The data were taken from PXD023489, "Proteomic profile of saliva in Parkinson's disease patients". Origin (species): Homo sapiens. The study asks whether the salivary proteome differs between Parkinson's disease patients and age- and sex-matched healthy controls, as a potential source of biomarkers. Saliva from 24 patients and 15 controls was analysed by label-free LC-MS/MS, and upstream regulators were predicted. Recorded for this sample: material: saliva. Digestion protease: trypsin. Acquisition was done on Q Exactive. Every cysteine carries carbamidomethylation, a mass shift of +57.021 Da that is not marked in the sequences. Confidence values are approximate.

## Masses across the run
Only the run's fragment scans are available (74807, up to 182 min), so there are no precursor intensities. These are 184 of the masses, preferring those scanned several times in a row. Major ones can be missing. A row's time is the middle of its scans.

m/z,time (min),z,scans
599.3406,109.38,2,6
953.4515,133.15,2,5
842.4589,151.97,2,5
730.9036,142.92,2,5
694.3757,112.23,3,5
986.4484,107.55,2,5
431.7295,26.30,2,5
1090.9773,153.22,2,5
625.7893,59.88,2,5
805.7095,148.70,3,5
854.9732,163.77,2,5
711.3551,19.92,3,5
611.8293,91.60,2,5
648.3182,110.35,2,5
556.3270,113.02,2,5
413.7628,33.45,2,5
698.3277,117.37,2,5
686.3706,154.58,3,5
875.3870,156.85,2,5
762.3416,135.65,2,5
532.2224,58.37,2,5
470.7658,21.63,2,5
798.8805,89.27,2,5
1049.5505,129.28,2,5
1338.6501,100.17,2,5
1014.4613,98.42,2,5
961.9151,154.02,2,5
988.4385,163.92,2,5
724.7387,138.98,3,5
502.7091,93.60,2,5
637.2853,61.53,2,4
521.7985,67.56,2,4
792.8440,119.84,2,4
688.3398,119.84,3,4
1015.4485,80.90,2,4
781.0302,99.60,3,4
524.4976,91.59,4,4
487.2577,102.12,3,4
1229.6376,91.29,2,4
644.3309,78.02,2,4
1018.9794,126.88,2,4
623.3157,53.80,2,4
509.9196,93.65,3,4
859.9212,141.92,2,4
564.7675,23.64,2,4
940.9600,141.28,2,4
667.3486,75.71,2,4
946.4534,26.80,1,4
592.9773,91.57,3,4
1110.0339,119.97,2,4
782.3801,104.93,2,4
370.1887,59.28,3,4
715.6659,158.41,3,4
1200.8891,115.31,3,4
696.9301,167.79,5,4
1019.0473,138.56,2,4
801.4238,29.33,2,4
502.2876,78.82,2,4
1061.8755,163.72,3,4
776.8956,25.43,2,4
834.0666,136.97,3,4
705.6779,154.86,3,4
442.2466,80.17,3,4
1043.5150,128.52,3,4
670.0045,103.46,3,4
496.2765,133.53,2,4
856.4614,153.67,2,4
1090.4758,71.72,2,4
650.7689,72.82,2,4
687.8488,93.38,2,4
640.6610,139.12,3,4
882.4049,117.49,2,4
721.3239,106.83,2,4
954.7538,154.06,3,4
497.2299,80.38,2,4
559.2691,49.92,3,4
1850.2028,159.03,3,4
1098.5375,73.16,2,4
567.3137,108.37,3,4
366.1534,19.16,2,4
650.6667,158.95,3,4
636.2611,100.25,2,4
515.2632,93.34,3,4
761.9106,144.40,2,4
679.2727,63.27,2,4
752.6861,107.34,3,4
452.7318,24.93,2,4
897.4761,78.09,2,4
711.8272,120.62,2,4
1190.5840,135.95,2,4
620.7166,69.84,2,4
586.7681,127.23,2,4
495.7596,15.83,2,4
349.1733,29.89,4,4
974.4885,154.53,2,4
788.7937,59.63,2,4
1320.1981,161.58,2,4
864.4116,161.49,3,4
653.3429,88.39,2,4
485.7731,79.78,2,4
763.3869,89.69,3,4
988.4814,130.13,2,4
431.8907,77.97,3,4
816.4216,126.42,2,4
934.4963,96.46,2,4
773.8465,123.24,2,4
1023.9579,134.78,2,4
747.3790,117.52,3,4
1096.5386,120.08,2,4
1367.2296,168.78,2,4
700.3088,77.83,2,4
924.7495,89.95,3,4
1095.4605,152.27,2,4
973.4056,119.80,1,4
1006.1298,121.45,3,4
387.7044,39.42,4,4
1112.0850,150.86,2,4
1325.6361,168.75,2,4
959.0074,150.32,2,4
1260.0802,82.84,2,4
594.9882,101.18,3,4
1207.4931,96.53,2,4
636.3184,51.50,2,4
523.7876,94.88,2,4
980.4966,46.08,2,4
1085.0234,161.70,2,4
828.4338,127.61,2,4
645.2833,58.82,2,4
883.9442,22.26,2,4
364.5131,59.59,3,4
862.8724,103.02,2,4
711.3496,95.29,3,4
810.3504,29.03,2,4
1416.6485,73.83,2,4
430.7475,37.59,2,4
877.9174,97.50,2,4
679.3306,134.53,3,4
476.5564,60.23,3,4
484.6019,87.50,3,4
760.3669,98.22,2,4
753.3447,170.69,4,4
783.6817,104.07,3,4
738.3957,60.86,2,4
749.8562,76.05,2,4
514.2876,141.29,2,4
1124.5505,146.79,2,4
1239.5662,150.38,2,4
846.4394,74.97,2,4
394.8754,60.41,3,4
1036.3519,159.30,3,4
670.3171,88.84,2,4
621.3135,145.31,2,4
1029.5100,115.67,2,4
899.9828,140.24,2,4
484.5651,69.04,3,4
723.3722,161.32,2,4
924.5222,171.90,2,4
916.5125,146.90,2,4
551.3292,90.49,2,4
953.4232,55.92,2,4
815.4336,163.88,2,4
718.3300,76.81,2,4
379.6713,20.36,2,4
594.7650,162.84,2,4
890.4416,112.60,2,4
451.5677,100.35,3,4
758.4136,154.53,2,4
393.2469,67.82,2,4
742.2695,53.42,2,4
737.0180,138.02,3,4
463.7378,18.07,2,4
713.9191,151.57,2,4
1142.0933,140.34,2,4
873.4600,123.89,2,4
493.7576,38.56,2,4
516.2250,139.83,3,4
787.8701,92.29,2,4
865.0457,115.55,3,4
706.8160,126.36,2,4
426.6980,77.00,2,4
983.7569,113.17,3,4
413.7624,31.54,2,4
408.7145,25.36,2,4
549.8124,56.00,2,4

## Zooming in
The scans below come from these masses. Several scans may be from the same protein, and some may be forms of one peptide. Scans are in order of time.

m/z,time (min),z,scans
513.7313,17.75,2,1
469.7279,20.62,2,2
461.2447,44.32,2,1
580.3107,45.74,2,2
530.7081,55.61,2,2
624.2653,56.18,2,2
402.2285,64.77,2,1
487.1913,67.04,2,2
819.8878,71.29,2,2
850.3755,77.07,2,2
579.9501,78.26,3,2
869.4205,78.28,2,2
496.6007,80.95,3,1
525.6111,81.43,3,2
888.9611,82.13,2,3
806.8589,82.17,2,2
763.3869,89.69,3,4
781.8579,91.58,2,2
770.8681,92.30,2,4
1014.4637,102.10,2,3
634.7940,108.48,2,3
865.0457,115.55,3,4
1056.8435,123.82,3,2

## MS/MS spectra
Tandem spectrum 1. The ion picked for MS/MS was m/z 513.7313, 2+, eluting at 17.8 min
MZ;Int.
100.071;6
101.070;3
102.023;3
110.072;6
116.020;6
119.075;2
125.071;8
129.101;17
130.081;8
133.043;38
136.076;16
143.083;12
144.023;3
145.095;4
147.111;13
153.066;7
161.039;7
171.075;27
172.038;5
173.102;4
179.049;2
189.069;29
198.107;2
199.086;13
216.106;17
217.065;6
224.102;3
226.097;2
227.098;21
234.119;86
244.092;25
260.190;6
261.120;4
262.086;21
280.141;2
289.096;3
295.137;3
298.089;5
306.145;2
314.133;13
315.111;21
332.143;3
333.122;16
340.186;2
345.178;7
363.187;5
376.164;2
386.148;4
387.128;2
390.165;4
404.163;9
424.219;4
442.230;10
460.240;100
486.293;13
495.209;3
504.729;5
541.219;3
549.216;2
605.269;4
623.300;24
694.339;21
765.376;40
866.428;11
Ranking:
1) CTAAYPESK: confident
Protein: Immunoglobulin heavy constant alpha 1 (IGHA1, P01876)
Assigned peaks: 460.240 y4 | 765.376 y7 | 133.043 a1 | 623.300 y5 | 262.086 b2 | 315.111 b3-H2O | 694.339 y6 | 129.101 y1-H2O | 333.122 b3 | 136.076 imm. Y | 147.111 y1 | 314.133 PES internal | 143.083 AA internal | 866.428 y8 | 442.230 y4-H2O | 404.163 b4 | 345.178 y3-H2O | 363.187 y3 | 504.729 precursor-H2O++ | 386.148 b4-H2O | 390.165 YPE internal | 306.145 AAY internal | 549.216 b5-H2O | 376.164 a4

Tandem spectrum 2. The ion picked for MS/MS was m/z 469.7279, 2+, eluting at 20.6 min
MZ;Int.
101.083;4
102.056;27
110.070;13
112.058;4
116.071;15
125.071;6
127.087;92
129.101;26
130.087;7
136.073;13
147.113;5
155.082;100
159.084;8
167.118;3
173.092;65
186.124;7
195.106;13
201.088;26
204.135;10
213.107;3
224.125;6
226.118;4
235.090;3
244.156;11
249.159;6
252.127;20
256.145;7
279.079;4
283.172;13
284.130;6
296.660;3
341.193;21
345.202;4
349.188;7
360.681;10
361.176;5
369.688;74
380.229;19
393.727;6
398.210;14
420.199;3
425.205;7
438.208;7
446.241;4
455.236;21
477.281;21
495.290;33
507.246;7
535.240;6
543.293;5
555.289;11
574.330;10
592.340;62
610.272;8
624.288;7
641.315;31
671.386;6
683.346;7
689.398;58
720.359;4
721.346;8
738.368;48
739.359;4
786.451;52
Ranking:
1) AEPWNHGK: confident
Protein: Immunoglobulin heavy constant alpha 1 (IGHA1, P01876)
Assigned peaks: 369.688 y6++ | 173.092 a2 | 738.368 y6 | 641.315 y5 | 102.056 imm. E | 129.101 y1-H2O | 201.088 b2 | 455.236 y4 | 341.193 y3 | 110.070 imm. H | 204.135 y2 | 721.346 y6-NH3 | 624.288 y5-NH3 | 425.205 y7-H2O++ | 438.208 y4-NH3 | 130.087 y1-NH3 | 186.124 y2-H2O | 535.240 PWNH internal | 147.113 y1 | 361.176 y6-NH3++

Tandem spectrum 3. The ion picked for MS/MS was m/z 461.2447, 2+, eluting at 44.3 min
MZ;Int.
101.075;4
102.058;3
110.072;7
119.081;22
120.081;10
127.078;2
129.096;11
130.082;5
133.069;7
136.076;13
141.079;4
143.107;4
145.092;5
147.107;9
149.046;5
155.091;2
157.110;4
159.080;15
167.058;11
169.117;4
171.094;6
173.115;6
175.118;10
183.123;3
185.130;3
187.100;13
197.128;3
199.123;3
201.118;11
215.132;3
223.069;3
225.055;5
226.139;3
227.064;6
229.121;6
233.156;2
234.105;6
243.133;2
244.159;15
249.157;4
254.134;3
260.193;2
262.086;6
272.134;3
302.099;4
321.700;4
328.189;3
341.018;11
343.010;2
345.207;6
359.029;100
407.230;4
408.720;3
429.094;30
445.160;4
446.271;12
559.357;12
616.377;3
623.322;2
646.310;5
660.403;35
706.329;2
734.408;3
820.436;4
Ranking:
1) TCTLTGLR: confident
Protein: Immunoglobulin heavy constant alpha 1 (IGHA1, P01876) (or a close relative)
Assigned peaks: 660.403 y6 | 446.271 y4 | 559.357 y5 | 175.118 y1 | 262.086 b2 | 820.436 y7 | 157.110 y1-H2O | 321.700 y6-H2O++

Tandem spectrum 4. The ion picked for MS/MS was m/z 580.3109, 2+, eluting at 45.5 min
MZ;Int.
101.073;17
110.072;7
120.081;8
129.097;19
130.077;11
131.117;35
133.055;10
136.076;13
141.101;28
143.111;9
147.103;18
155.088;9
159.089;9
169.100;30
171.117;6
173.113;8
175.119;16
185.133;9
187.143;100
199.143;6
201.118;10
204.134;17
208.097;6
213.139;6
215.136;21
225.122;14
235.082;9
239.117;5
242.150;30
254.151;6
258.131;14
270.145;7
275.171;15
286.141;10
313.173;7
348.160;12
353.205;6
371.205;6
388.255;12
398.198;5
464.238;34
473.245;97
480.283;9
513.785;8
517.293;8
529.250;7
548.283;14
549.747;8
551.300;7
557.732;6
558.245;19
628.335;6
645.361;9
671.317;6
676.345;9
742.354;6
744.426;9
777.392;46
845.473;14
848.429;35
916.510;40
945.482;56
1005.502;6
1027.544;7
Ranking:
1) TLPATQCLAGK: confident
Protein: Immunoglobulin heavy constant alpha 1 (IGHA1, P01876)
Assigned peaks: 187.143 a2 | 473.245 y9++ | 945.482 y9 | 777.392 y7 | 848.429 y8 | 464.238 y9-H2O++ | 242.150 LAG internal | 204.134 y2 | 275.171 y3 | 548.283 y5 | 388.255 y4 | 676.345 y6 | 270.145 PAT internal | 671.317 PATQCL internal

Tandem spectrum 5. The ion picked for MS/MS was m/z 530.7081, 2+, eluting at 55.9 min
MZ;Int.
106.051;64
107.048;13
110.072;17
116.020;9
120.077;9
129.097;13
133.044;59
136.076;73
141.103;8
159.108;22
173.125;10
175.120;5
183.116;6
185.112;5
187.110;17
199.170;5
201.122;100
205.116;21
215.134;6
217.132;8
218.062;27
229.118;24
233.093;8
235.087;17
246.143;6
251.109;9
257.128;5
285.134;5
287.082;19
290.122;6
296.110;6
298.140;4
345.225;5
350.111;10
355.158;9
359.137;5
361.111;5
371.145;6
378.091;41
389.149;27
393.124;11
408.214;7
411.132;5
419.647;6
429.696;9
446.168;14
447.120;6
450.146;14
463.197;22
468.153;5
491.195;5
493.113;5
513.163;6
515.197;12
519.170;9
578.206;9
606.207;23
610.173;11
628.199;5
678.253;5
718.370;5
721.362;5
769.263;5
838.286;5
Ranking:
1) DLCGCYSVS: confident
Protein: Immunoglobulin heavy constant alpha 1 (IGHA1, P01876) (or a close relative)
Assigned peaks: 201.122 a2 | 136.076 imm. Y | 106.051 y1 | 133.044 imm. C(cam) | 378.091 CGC internal | 389.149 b3 | 218.062 CG internal | 229.118 b2 | 606.207 b5 | 205.116 y2 | 187.110 y2-H2O | 446.168 b4 | 393.124 CYS-H2O internal | 578.206 a5 | 371.145 b3-H2O | 411.132 CYS internal | 468.153 GCYS internal | 838.286 b7-H2O | 769.263 b6

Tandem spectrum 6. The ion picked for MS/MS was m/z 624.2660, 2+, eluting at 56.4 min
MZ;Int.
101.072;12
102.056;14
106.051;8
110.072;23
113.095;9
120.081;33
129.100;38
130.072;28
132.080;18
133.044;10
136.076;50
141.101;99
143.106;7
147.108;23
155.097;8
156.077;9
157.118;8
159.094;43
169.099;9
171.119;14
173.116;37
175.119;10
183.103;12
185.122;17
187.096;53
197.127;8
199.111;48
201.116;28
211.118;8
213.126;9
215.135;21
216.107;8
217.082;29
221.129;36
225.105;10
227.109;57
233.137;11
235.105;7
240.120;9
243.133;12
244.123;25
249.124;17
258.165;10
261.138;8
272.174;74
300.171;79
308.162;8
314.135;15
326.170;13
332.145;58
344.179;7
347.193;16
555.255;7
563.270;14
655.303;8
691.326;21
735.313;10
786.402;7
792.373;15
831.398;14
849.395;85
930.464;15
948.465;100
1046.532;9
Ranking:
1) TFTCTAAYPES: possible
Protein: Immunoglobulin heavy constant alpha 1 (IGHA1, P01876), if the peptide is right
Assigned peaks: 332.145 y3 | 136.076 imm. Y | 221.129 a2 | 120.081 imm. F | 217.082 y2-H2O | 249.124 b2 | 314.135 y3-H2O | 102.056 imm. E | 133.044 imm. C(cam) | 735.313 b7-H2O | 106.051 y1

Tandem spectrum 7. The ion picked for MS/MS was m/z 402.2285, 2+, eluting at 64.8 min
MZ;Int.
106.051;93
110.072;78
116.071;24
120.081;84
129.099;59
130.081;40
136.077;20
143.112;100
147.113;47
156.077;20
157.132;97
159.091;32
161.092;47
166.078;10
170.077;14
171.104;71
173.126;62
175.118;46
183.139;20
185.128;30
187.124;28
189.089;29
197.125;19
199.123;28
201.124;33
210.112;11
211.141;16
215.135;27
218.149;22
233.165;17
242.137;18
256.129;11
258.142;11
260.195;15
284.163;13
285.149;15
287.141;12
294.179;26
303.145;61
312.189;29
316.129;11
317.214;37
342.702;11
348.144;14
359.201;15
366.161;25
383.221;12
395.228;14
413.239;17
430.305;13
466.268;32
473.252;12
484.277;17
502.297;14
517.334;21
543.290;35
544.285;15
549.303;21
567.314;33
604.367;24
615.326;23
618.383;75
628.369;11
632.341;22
Ranking:
1) TPLTATLS: confident
Protein: Immunoglobulin heavy constant alpha 1 (IGHA1, P01876)
Assigned peaks: 106.051 y1 | 201.124 y2-H2O | 567.314 b6-H2O | 466.268 b5-H2O | 312.189 b3 | 294.179 b3-H2O | 413.239 b4 | 484.277 b5 | 395.228 b4-H2O

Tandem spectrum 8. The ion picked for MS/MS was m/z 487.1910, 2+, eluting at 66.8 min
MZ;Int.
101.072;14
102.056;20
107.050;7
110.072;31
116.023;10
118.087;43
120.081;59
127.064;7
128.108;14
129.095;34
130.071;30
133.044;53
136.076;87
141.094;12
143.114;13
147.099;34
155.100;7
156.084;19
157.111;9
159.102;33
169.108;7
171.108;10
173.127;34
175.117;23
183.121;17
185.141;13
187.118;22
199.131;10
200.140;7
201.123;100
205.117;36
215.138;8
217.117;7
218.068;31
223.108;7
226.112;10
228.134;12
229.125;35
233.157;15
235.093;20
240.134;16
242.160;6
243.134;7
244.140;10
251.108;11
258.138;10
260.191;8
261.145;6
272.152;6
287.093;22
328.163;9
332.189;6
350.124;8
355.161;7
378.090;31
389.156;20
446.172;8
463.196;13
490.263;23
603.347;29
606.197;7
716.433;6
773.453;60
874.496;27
Against scan 5, this peptide measures about 87.03 Da lighter. Recurring here: that scan's b3, b4 and b5. Moved by the same mass: scan 5's y2 to 118.087 (y1 here).
Ranking:
1) DLCGCYSV: likely
Protein: Immunoglobulin heavy constant alpha 1 (IGHA1, P01876) (or a close relative), if the peptide is right
Assigned peaks: 201.123 a2 | 136.076 imm. Y | 133.044 imm. C(cam) | 118.087 y1 | 205.117 y2 | 378.090 CGC internal | 389.156 b3 | 446.172 b4 | 606.197 b5

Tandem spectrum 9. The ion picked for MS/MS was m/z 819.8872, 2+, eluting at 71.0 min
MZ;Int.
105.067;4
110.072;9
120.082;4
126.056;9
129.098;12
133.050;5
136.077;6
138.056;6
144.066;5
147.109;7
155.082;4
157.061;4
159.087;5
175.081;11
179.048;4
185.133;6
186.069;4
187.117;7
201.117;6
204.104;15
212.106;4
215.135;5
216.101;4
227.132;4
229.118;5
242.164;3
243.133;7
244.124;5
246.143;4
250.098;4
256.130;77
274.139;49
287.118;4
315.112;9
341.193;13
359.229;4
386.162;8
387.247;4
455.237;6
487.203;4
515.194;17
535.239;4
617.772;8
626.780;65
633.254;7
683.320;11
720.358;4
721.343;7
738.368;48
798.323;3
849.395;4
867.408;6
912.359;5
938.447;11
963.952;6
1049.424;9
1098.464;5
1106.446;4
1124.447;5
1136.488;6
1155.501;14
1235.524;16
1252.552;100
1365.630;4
Compared with scan 2, the neutral mass is about 700.32 Da heavier. Recurring here: that scan's y3, y4 and y6.
Ranking:
1) SSVLPGCAEPWNHGK: confident
Protein: Immunoglobulin heavy constant alpha 1 (IGHA1, P01876)
Assigned peaks: 1252.552 y11 | 256.130 b3-H2O | 626.780 y11++ | 274.139 b3 | 738.368 y6 | 515.194 PGCAE internal | 1235.524 y11-NH3 | 1155.501 y10 | 341.193 y3 | 938.447 y8 | 683.320 y12++ | 110.072 imm. H | 315.112 PGC internal | 617.772 y11-H2O++ | 721.343 y6-NH3 | 867.408 y7 | 455.237 y4 | 1365.630 y12 | 849.395 y7-H2O | 535.239 PWNH internal | 157.061 b2-H2O | 246.143 a3 | 155.082 PG internal

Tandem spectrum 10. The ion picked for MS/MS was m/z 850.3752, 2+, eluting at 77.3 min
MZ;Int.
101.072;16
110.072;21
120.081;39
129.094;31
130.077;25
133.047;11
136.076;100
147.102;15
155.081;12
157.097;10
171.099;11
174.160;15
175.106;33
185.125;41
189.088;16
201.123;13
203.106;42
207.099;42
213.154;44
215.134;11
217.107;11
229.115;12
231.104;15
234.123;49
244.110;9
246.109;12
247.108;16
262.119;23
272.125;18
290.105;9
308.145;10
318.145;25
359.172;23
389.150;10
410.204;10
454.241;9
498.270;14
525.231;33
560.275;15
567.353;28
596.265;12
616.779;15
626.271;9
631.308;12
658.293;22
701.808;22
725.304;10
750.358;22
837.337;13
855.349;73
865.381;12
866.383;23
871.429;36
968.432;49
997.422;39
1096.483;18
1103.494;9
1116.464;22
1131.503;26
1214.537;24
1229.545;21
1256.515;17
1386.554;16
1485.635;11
Ranking:
1) NFPPSQDASGDLYTTS: probable
Protein: Immunoglobulin heavy constant alpha 1 (IGHA1, P01876) (or a close relative)
Assigned peaks: 136.076 imm. Y | 234.123 a2 | 207.099 y2 | 120.081 imm. F | 525.231 PPSQD internal | 262.119 b2 | 359.172 b3 | 1116.464 b11 | 1229.545 b12 | 189.088 y2-H2O | 101.072 imm. Q | 596.265 PPSQDA internal | 308.145 y3 | 410.204 PPSQ internal | 244.110 b2-H2O

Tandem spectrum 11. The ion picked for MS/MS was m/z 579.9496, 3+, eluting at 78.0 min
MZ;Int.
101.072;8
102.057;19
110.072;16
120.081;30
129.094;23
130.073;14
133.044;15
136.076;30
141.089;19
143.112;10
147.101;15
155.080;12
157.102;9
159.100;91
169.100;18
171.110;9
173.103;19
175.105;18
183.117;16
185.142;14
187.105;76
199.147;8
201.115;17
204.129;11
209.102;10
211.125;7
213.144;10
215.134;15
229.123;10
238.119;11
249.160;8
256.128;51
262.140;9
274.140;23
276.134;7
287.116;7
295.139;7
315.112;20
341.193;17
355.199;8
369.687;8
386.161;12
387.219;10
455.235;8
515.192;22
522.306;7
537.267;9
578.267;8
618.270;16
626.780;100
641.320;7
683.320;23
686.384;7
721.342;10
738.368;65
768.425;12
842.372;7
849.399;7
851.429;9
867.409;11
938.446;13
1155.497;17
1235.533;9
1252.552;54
Relative to scan 9, the neutral mass is about 99.07 Da heavier. The peaks in common include scan 9's y4, y6, y7, y8, y10, y11, y11++ and y12++.
Ranking:
1) VSSVLPGCAEPWNHGK: confident
Protein: Immunoglobulin heavy constant alpha 1 (IGHA1, P01876)
Assigned peaks: 626.780 y11++ | 187.105 b2 | 738.368 y6 | 1252.552 y11 | 256.128 b3-H2O | 683.320 y12++ | 274.140 b3 | 515.192 PGCAE internal | 315.112 PGC internal | 1155.497 y10 | 341.193 y3 | 110.072 imm. H | 618.270 y11-NH3++ | 133.044 imm. C(cam) | 938.446 y8 | 155.080 PG internal | 867.409 y7 | 721.342 y6-NH3 | 1235.533 y11-NH3 | 455.235 y4 | 355.199 b4-H2O | 369.687 y6++ | 641.320 y5 | 849.399 y7-H2O

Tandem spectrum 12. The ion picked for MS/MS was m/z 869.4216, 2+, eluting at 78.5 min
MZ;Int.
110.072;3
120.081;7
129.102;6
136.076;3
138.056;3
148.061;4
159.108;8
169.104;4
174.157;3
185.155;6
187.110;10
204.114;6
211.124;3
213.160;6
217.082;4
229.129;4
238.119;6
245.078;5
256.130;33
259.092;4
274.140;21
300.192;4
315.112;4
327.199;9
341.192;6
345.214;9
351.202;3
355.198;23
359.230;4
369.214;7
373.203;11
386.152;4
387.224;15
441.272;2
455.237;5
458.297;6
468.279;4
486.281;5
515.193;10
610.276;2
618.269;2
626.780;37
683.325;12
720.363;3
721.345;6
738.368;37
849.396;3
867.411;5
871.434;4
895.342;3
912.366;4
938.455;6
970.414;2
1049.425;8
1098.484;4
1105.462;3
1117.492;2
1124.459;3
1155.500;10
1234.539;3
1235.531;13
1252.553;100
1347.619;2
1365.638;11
Same neutral mass as scan 11, in a different charge state. Recurring here: that scan's y4, y6, y7, y8, y10, y11, y11++ and y12++.
Ranking:
1) VSSVLPGCAEPWNHGK: confident
Protein: Immunoglobulin heavy constant alpha 1 (IGHA1, P01876)
Assigned peaks: 1252.553 y11 | 738.368 y6 | 626.780 y11++ | 256.130 b3-H2O | 355.198 b4-H2O | 274.140 b3 | 387.224 SSVL internal | 1235.531 y11-NH3 | 683.325 y12++ | 1365.638 y12 | 1155.500 y10 | 515.193 PGCAE internal | 187.110 b2 | 213.160 VL internal | 938.455 y8 | 341.192 y3 | 721.345 y6-NH3 | 129.102 y1-H2O | 455.237 y4 | 867.411 y7 | 1098.484 y9 | 315.112 PGC internal | 468.279 b5-H2O | 386.152 PGCA internal | 300.192 SVL internal | 871.434 b9 | 849.396 y7-H2O | 110.072 imm. H | 1234.539 y11-H2O | 618.269 y11-NH3++ | 1347.619 y12-H2O

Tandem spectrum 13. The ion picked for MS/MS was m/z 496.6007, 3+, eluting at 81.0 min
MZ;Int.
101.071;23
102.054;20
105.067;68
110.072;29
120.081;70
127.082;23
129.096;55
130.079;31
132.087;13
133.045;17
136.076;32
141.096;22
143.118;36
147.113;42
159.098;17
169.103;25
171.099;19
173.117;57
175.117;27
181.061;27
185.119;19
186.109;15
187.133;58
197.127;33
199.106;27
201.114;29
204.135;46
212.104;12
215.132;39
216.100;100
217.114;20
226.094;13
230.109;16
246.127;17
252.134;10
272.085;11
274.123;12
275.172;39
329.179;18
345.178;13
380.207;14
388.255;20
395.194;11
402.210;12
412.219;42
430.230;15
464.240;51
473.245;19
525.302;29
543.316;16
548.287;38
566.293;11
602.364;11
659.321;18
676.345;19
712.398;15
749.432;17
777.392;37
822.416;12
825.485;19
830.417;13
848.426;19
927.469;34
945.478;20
Relative to scan 4, this peptide measures about 328.17 Da heavier. The peaks in common include that scan's y3, y4, y5, y6, y7, y8, y9 and y9++.
Ranking:
1) SQLTLPATQCLAGK: confident
Protein: Immunoglobulin heavy constant alpha 1 (IGHA1, P01876)
Assigned peaks: 216.100 b2 | 464.240 y9-H2O++ | 204.135 y2 | 412.219 b4-H2O | 147.113 y1 | 275.172 y3 | 548.287 y5 | 777.392 y7 | 927.469 y9-H2O | 525.302 b5-H2O | 101.071 imm. Q | 945.478 y9 | 388.255 y4 | 676.345 y6 | 473.245 y9++ | 848.426 y8 | 329.179 b3 | 659.321 y6-NH3 | 133.045 imm. C(cam) | 543.316 b5 | 430.230 b4 | 830.417 y8-H2O

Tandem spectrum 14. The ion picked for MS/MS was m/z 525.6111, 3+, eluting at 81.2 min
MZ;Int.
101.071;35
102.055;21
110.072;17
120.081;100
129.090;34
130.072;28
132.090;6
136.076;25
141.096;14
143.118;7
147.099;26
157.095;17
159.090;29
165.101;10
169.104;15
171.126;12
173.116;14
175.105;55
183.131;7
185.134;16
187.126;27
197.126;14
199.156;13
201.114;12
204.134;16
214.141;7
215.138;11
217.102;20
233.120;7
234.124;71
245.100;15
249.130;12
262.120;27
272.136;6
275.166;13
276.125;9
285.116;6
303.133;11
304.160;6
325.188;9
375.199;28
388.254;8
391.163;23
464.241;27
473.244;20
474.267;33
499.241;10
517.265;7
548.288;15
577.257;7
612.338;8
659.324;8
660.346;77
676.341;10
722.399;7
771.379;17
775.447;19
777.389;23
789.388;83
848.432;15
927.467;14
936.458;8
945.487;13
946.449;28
Compared with scan 13, the neutral mass is about 87.03 Da heavier. Recurring here: scan 13's y2, y4, y5, y6, y7, y8, y9 and y9++. Moved by the same mass: scan 13's b2 to 303.133 (b3 here), b4 to 517.265 (b5 here).
Ranking:
1) SSQLTLPATQCLAGK: confident
Protein: Immunoglobulin heavy constant alpha 1 (IGHA1, P01876)
Assigned peaks: 101.071 imm. Q | 464.241 y9-H2O++ | 777.389 y7 | 473.244 y9++ | 204.134 y2 | 548.288 y5 | 848.432 y8 | 927.467 y9-H2O | 945.487 y9 | 303.133 b3 | 676.341 y6 | 499.241 b5-H2O | 659.324 y6-NH3 | 612.338 b6-H2O | 388.254 y4 | 517.265 b5 | 285.116 b3-H2O

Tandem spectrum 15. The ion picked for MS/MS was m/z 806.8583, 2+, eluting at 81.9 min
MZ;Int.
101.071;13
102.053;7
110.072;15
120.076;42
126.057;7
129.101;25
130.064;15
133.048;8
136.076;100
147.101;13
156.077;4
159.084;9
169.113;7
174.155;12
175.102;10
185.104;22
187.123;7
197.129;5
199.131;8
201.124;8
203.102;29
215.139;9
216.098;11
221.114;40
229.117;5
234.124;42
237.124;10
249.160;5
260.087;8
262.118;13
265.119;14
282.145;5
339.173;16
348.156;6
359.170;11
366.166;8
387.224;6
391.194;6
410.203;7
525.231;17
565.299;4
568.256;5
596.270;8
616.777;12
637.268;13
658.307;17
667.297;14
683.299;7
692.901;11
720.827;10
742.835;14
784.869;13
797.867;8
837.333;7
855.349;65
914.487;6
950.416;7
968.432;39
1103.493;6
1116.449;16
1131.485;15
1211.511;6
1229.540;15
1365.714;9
Compared with scan 10, this peptide measures about 87.03 Da lighter. Shared peaks include scan 10's b2, b3, b11 and b12. Moved by the same mass: scan 10's y3 to 221.114 (y2 here).
Ranking:
1) NFPPSQDASGDLYTT: likely
Protein: Immunoglobulin heavy constant alpha 1 (IGHA1, P01876) (or a close relative), if the peptide is right
Assigned peaks: 136.076 imm. Y | 234.124 a2 | 221.114 y2 | 203.102 y2-H2O | 525.231 PPSQD internal | 1116.449 b11 | 1229.540 b12 | 262.118 b2 | 101.071 imm. Q | 359.170 b3 | 216.098 ASG internal | 596.270 PPSQDA internal | 366.166 y3-H2O | 260.087 SGD internal | 410.203 PPSQ internal | 102.053 y1-H2O | 282.145 PPS internal

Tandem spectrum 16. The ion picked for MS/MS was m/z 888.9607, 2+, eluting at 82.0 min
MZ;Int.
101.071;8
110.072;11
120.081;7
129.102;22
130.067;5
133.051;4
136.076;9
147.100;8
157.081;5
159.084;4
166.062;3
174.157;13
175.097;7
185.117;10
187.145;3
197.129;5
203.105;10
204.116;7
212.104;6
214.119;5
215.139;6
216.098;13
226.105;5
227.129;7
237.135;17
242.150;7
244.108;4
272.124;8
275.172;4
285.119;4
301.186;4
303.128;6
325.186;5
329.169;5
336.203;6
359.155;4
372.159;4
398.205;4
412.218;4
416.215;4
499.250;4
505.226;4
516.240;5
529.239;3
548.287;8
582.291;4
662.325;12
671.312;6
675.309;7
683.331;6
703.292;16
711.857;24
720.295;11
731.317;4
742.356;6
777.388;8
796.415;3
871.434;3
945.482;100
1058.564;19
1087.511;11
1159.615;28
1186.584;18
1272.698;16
Compared with scan 14, the neutral mass is about 202.10 Da heavier. Shared peaks include that scan's y5, y7 and y9. Shifted by that mass: scan 14's b3 to 505.226 (b5 here).
Ranking:
1) TTSSQLTLPATQCLAGK: confident
Protein: Immunoglobulin heavy constant alpha 1 (IGHA1, P01876)
Assigned peaks: 945.482 y9 | 1159.615 y11 | 129.102 y1-H2O | 1058.564 y10 | 1272.698 y12 | 203.105 b2 | 101.071 imm. Q | 777.388 y7 | 272.124 b3-H2O | 548.287 y5 | 242.150 LAG internal | 303.128 SSQ internal | 275.172 y3 | 505.226 b5 | 398.205 PATQ internal | 416.215 SSQL internal | 285.119 SSQ-H2O internal | 359.155 b4-H2O

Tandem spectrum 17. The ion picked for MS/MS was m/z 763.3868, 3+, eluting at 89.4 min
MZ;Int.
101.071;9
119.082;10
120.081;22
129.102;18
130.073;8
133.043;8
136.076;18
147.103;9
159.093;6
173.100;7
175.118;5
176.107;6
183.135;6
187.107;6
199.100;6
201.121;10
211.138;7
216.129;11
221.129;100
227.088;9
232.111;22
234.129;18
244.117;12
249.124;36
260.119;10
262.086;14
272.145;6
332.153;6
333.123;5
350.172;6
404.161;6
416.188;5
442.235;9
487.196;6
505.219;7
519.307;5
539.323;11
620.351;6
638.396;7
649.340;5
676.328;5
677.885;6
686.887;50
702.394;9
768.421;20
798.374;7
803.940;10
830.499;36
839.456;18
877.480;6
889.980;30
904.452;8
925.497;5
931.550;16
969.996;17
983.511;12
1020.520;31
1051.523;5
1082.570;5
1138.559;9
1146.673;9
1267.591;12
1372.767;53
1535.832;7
Ranking:
1) TFTCTAAYPESKTPLTATLSK: confident
Protein: Immunoglobulin heavy constant alpha 1 (IGHA1, P01876)
Assigned peaks: 221.129 a2 | 1372.767 y13 | 686.887 y13++ | 830.499 y8 | 249.124 b2 | 1020.520 y19++ | 889.980 y17++ | 120.081 imm. F | 768.421 y14++ | 129.102 y1-H2O | 136.076 imm. Y | 839.456 y16++ | 969.996 y18++ | 931.550 y9 | 262.086 TC internal | 216.129 y4-NH3++ | 803.940 y15++ | 1146.673 y11 | 133.043 imm. C(cam) | 1535.832 y14 | 404.161 CTAA internal | 350.172 b3 | 677.885 y13-H2O++ | 333.123 CTA internal

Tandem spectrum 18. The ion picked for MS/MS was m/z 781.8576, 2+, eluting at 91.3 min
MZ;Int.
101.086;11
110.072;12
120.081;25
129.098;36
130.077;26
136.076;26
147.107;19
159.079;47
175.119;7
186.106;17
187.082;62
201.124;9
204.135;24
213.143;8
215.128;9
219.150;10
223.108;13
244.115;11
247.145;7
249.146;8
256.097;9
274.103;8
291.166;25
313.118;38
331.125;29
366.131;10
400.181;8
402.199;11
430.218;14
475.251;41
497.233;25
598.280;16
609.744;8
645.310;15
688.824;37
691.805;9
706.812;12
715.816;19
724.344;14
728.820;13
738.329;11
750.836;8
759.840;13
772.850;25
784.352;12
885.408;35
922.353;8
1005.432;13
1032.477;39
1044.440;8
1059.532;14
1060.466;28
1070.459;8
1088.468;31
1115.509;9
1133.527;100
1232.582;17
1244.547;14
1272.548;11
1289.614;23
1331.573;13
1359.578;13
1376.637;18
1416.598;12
Ranking: unassigned

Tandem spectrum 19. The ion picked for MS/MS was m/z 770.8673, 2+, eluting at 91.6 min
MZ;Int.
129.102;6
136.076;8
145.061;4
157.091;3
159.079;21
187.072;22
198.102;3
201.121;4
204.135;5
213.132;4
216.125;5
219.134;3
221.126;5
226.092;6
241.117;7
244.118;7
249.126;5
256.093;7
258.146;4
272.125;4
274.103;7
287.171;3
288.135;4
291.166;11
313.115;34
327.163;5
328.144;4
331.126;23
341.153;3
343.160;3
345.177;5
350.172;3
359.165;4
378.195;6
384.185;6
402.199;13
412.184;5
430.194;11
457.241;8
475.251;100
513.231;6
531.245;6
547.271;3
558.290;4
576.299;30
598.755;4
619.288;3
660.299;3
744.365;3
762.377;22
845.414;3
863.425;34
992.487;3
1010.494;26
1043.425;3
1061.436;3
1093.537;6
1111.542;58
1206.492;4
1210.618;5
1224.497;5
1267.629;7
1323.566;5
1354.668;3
Ranking:
1) DASGVTFTWTPSSGK: confident
Protein: Immunoglobulin heavy constant alpha 1 (IGHA1, P01876)
Assigned peaks: 475.251 y5 | 1111.542 y10 | 313.115 b4-H2O | 863.425 y8 | 576.299 y6 | 1010.494 y9 | 331.126 b4 | 187.072 b2 | 762.377 y7 | 159.079 a2 | 402.199 a5 | 430.194 b5 | 291.166 y3 | 457.241 y5-H2O | 274.103 b3 | 1267.629 y12 | 256.093 b3-H2O | 129.102 y1-H2O | 531.245 b6 | 378.195 y4 | 1093.537 y10-H2O | 513.231 b6-H2O | 204.135 y2 | 1210.618 y11 | 412.184 b5-H2O | 345.177 SGVT internal | 288.135 TW internal | 272.125 PSS internal | 558.290 y6-H2O | 145.061 SG internal | 258.146 GVT internal | 845.414 y8-H2O | 660.299 b7-H2O | 744.365 y7-H2O | 547.271 y10-H2O++ | 1354.668 y13 | 992.487 y9-H2O | 350.172 TFT internal

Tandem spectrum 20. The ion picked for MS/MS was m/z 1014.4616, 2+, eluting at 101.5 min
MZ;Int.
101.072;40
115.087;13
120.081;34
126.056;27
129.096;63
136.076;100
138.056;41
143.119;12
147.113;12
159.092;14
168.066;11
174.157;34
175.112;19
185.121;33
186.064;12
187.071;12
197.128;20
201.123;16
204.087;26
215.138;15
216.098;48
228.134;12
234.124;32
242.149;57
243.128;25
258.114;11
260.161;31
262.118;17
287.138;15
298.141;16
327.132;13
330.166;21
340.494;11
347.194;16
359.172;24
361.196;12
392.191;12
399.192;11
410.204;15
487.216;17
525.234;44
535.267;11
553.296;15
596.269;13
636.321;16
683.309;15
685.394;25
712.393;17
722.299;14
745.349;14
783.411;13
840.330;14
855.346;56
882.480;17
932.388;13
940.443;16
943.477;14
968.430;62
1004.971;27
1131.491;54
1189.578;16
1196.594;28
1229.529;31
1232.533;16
Against scan 10, the neutral mass is about 328.17 Da heavier. The peaks in common include that scan's b2, b3 and b12. Moved by the same mass: that scan's y2 to 535.267 (y5 here), y3 to 636.321 (y6 here).
Ranking:
1) NFPPSQDASGDLYTTSSQL: probable
Protein: Immunoglobulin heavy constant alpha 1 (IGHA1, P01876) (or a close relative)
Assigned peaks: 136.076 imm. Y | 242.149 y2-H2O | 216.098 ASG internal | 525.234 PPSQD internal | 101.072 imm. Q | 120.081 imm. F | 234.124 a2 | 260.161 y2 | 1229.529 b12 | 359.172 b3 | 330.166 y3-NH3 | 262.118 b2 | 347.194 y3 | 636.321 y6 | 410.204 PPSQ internal | 596.269 PPSQDA internal | 535.267 y5

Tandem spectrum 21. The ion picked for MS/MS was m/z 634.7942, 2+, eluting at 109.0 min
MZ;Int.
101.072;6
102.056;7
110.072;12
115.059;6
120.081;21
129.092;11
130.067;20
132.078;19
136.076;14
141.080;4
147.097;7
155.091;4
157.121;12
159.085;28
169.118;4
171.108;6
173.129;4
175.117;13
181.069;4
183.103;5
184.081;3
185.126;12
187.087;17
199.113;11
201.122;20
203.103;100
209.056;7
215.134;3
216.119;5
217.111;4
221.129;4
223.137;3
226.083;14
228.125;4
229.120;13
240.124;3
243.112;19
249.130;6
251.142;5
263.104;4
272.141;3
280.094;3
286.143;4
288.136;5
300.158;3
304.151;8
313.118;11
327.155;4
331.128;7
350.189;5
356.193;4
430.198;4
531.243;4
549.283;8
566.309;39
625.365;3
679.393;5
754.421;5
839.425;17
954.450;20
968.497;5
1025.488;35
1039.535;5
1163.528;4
Relative to scan 19, this peptide measures about 272.15 Da lighter. Shared peaks include that scan's b4, b5 and b6. Moved by the same mass: scan 19's y5 to 203.103 (y2 here), y6 to 304.151 (y3 here).
Ranking:
1) DASGVTFTWTPS: probable
Protein: Immunoglobulin heavy constant alpha 1 (IGHA1, P01876)
Assigned peaks: 203.103 y2 | 120.081 imm. F | 313.118 b4-H2O | 304.151 y3 | 331.128 b4 | 1163.528 b11 | 531.243 b6 | 430.198 b5 | 286.143 y3-H2O
Further peaks fit a co-eluting peptide: NQADCIPFFR, 2+, precursor 634.30. Ions: 175.117 y1 | 566.309 y4 | 679.393 y5 | 839.425 y6 | 954.450 y7 | 1025.488 y8

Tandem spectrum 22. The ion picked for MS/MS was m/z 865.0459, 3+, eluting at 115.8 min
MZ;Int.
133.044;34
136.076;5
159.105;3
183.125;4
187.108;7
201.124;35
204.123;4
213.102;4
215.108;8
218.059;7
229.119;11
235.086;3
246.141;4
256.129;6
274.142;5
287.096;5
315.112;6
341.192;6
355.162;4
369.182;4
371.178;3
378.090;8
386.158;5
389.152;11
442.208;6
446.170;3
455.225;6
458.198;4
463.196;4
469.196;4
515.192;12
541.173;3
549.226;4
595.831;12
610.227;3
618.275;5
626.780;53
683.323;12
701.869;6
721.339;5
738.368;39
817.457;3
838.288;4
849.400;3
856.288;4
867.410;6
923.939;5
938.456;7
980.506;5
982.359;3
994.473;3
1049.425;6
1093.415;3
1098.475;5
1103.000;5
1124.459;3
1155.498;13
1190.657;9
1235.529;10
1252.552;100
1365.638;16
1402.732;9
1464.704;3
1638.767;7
Against scan 12, the neutral mass is about 855.29 Da heavier. Recurring here: scan 12's y7, y8, y9, y10, y11, y11++, y12 and y12++.
Ranking:
1) DLCGCYSVSSVLPGCAEPWNHGK: confident
Protein: Immunoglobulin heavy constant alpha 1 (IGHA1, P01876)
Assigned peaks: 1252.552 y11 | 626.780 y11++ | 738.368 y6 | 201.124 a2 | 133.044 imm. C(cam) | 1365.638 y12 | 1155.498 y10 | 515.192 PGCAE internal | 683.323 y12++ | 229.119 b2 | 389.152 b3 | 1235.529 y11-NH3 | 378.090 CGC internal | 187.108 y2-NH3 | 938.456 y8 | 218.059 CG internal | 1638.767 y15 | 256.129 SVS-H2O internal | 341.192 y3 | 867.410 y7 | 315.112 PGC internal | 136.076 imm. Y | 274.142 SVS internal | 721.339 y6-NH3 | 1103.000 y20++ | 1098.475 y9 | 856.288 b7 | 838.288 b7-H2O | 849.400 y7-H2O | 446.170 b4 | 994.473 y18++ | 1464.704 y13

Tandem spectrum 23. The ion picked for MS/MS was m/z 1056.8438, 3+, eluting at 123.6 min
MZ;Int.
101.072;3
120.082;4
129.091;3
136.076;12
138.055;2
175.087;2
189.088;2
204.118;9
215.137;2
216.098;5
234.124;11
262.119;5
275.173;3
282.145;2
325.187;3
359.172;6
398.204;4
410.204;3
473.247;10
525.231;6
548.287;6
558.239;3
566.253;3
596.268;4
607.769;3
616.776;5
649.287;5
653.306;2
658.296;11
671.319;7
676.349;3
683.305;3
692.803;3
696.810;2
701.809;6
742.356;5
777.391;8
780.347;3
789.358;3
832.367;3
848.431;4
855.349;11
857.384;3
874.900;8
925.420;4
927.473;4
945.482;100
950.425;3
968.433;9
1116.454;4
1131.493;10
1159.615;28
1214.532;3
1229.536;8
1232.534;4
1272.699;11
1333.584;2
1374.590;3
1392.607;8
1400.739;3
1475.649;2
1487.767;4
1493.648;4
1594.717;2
Relative to scan 20, this peptide measures about 1140.60 Da heavier. Shared peaks include that scan's b2, b3 and b12. Moved by the same mass: scan 20's y2 to 1400.739 (y13 here), y3 to 1487.767 (y14 here).
Ranking:
1) NFPPSQDASGDLYTTSSQLTLPATQCLAGK: confident
Protein: Immunoglobulin heavy constant alpha 1 (IGHA1, P01876)
Assigned peaks: 945.482 y9 | 1159.615 y11 | 136.076 imm. Y | 234.124 a2 | 1272.699 y12 | 473.247 y9++ | 1392.607 b13 | 777.391 y7 | 1229.536 b12 | 671.319 b6 | 548.287 y5 | 525.231 PPSQD internal | 359.172 b3 | 262.119 b2 | 216.098 SQ internal | 927.473 y9-H2O | 1116.454 b11 | 848.431 y8 | 1493.648 b14 | 596.268 PPSQDA internal | 120.082 imm. F | 398.204 PATQ internal | 1487.767 y14 | 275.173 y3 | 676.349 y6 | 101.072 imm. Q | 1374.590 b13-H2O | 857.384 b8 | 558.239 PATQC internal | 1400.739 y13 | 410.204 PPSQ internal | 1475.649 b14-H2O | 653.306 b6-H2O | 1594.717 b15 | 189.088 TS internal | 282.145 PPS internal

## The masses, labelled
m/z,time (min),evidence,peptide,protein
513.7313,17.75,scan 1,CTAAYPESK,IGHA1
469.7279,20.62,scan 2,AEPWNHGK,IGHA1
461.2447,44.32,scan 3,TCTLTGLR,IGHA1 (or a close relative)
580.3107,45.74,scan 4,TLPATQCLAGK,IGHA1
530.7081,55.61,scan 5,DLCGCYSVS,IGHA1 (or a close relative)
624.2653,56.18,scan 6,TFTCTAAYPES (only a guess),"IGHA1, if the peptide is right"
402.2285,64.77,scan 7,TPLTATLS,IGHA1
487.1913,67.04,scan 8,DLCGCYSV (uncertain),"IGHA1 (or a close relative), if the peptide is right"
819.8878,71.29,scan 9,SSVLPGCAEPWNHGK,IGHA1
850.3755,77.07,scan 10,NFPPSQDASGDLYTTS,IGHA1 (or a close relative)
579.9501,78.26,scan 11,VSSVLPGCAEPWNHGK,IGHA1
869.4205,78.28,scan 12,VSSVLPGCAEPWNHGK,IGHA1
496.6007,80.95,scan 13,SQLTLPATQCLAGK,IGHA1
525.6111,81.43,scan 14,SSQLTLPATQCLAGK,IGHA1
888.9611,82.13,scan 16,TTSSQLTLPATQCLAGK,IGHA1
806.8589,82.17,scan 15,NFPPSQDASGDLYTT (uncertain),"IGHA1 (or a close relative), if the peptide is right"
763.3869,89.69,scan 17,TFTCTAAYPESKTPLTATLSK,IGHA1
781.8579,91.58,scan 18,unknown,-
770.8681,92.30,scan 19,DASGVTFTWTPSSGK,IGHA1
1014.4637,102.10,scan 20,NFPPSQDASGDLYTTSSQL,IGHA1 (or a close relative)
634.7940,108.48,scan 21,DASGVTFTWTPS,IGHA1
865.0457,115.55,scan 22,DLCGCYSVSSVLPGCAEPWNHGK,IGHA1
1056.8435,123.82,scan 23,NFPPSQDASGDLYTTSSQLTLPATQCLAGK,IGHA1

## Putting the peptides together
- Scans 1, 2, 3, 4, 5, 7, 9, 10, 11, 12, 13, 14, 16, 17, 19, 20, 21, 22 and 23: 18 peptides of Immunoglobulin heavy constant alpha 1 (IGHA1, P01876). These scans cover residues 52-81, 146-168 and 178-221 of its 398 residues. 4 of the peptides could also come from a close relative. Scans 6, 8 and 15 may belong here too.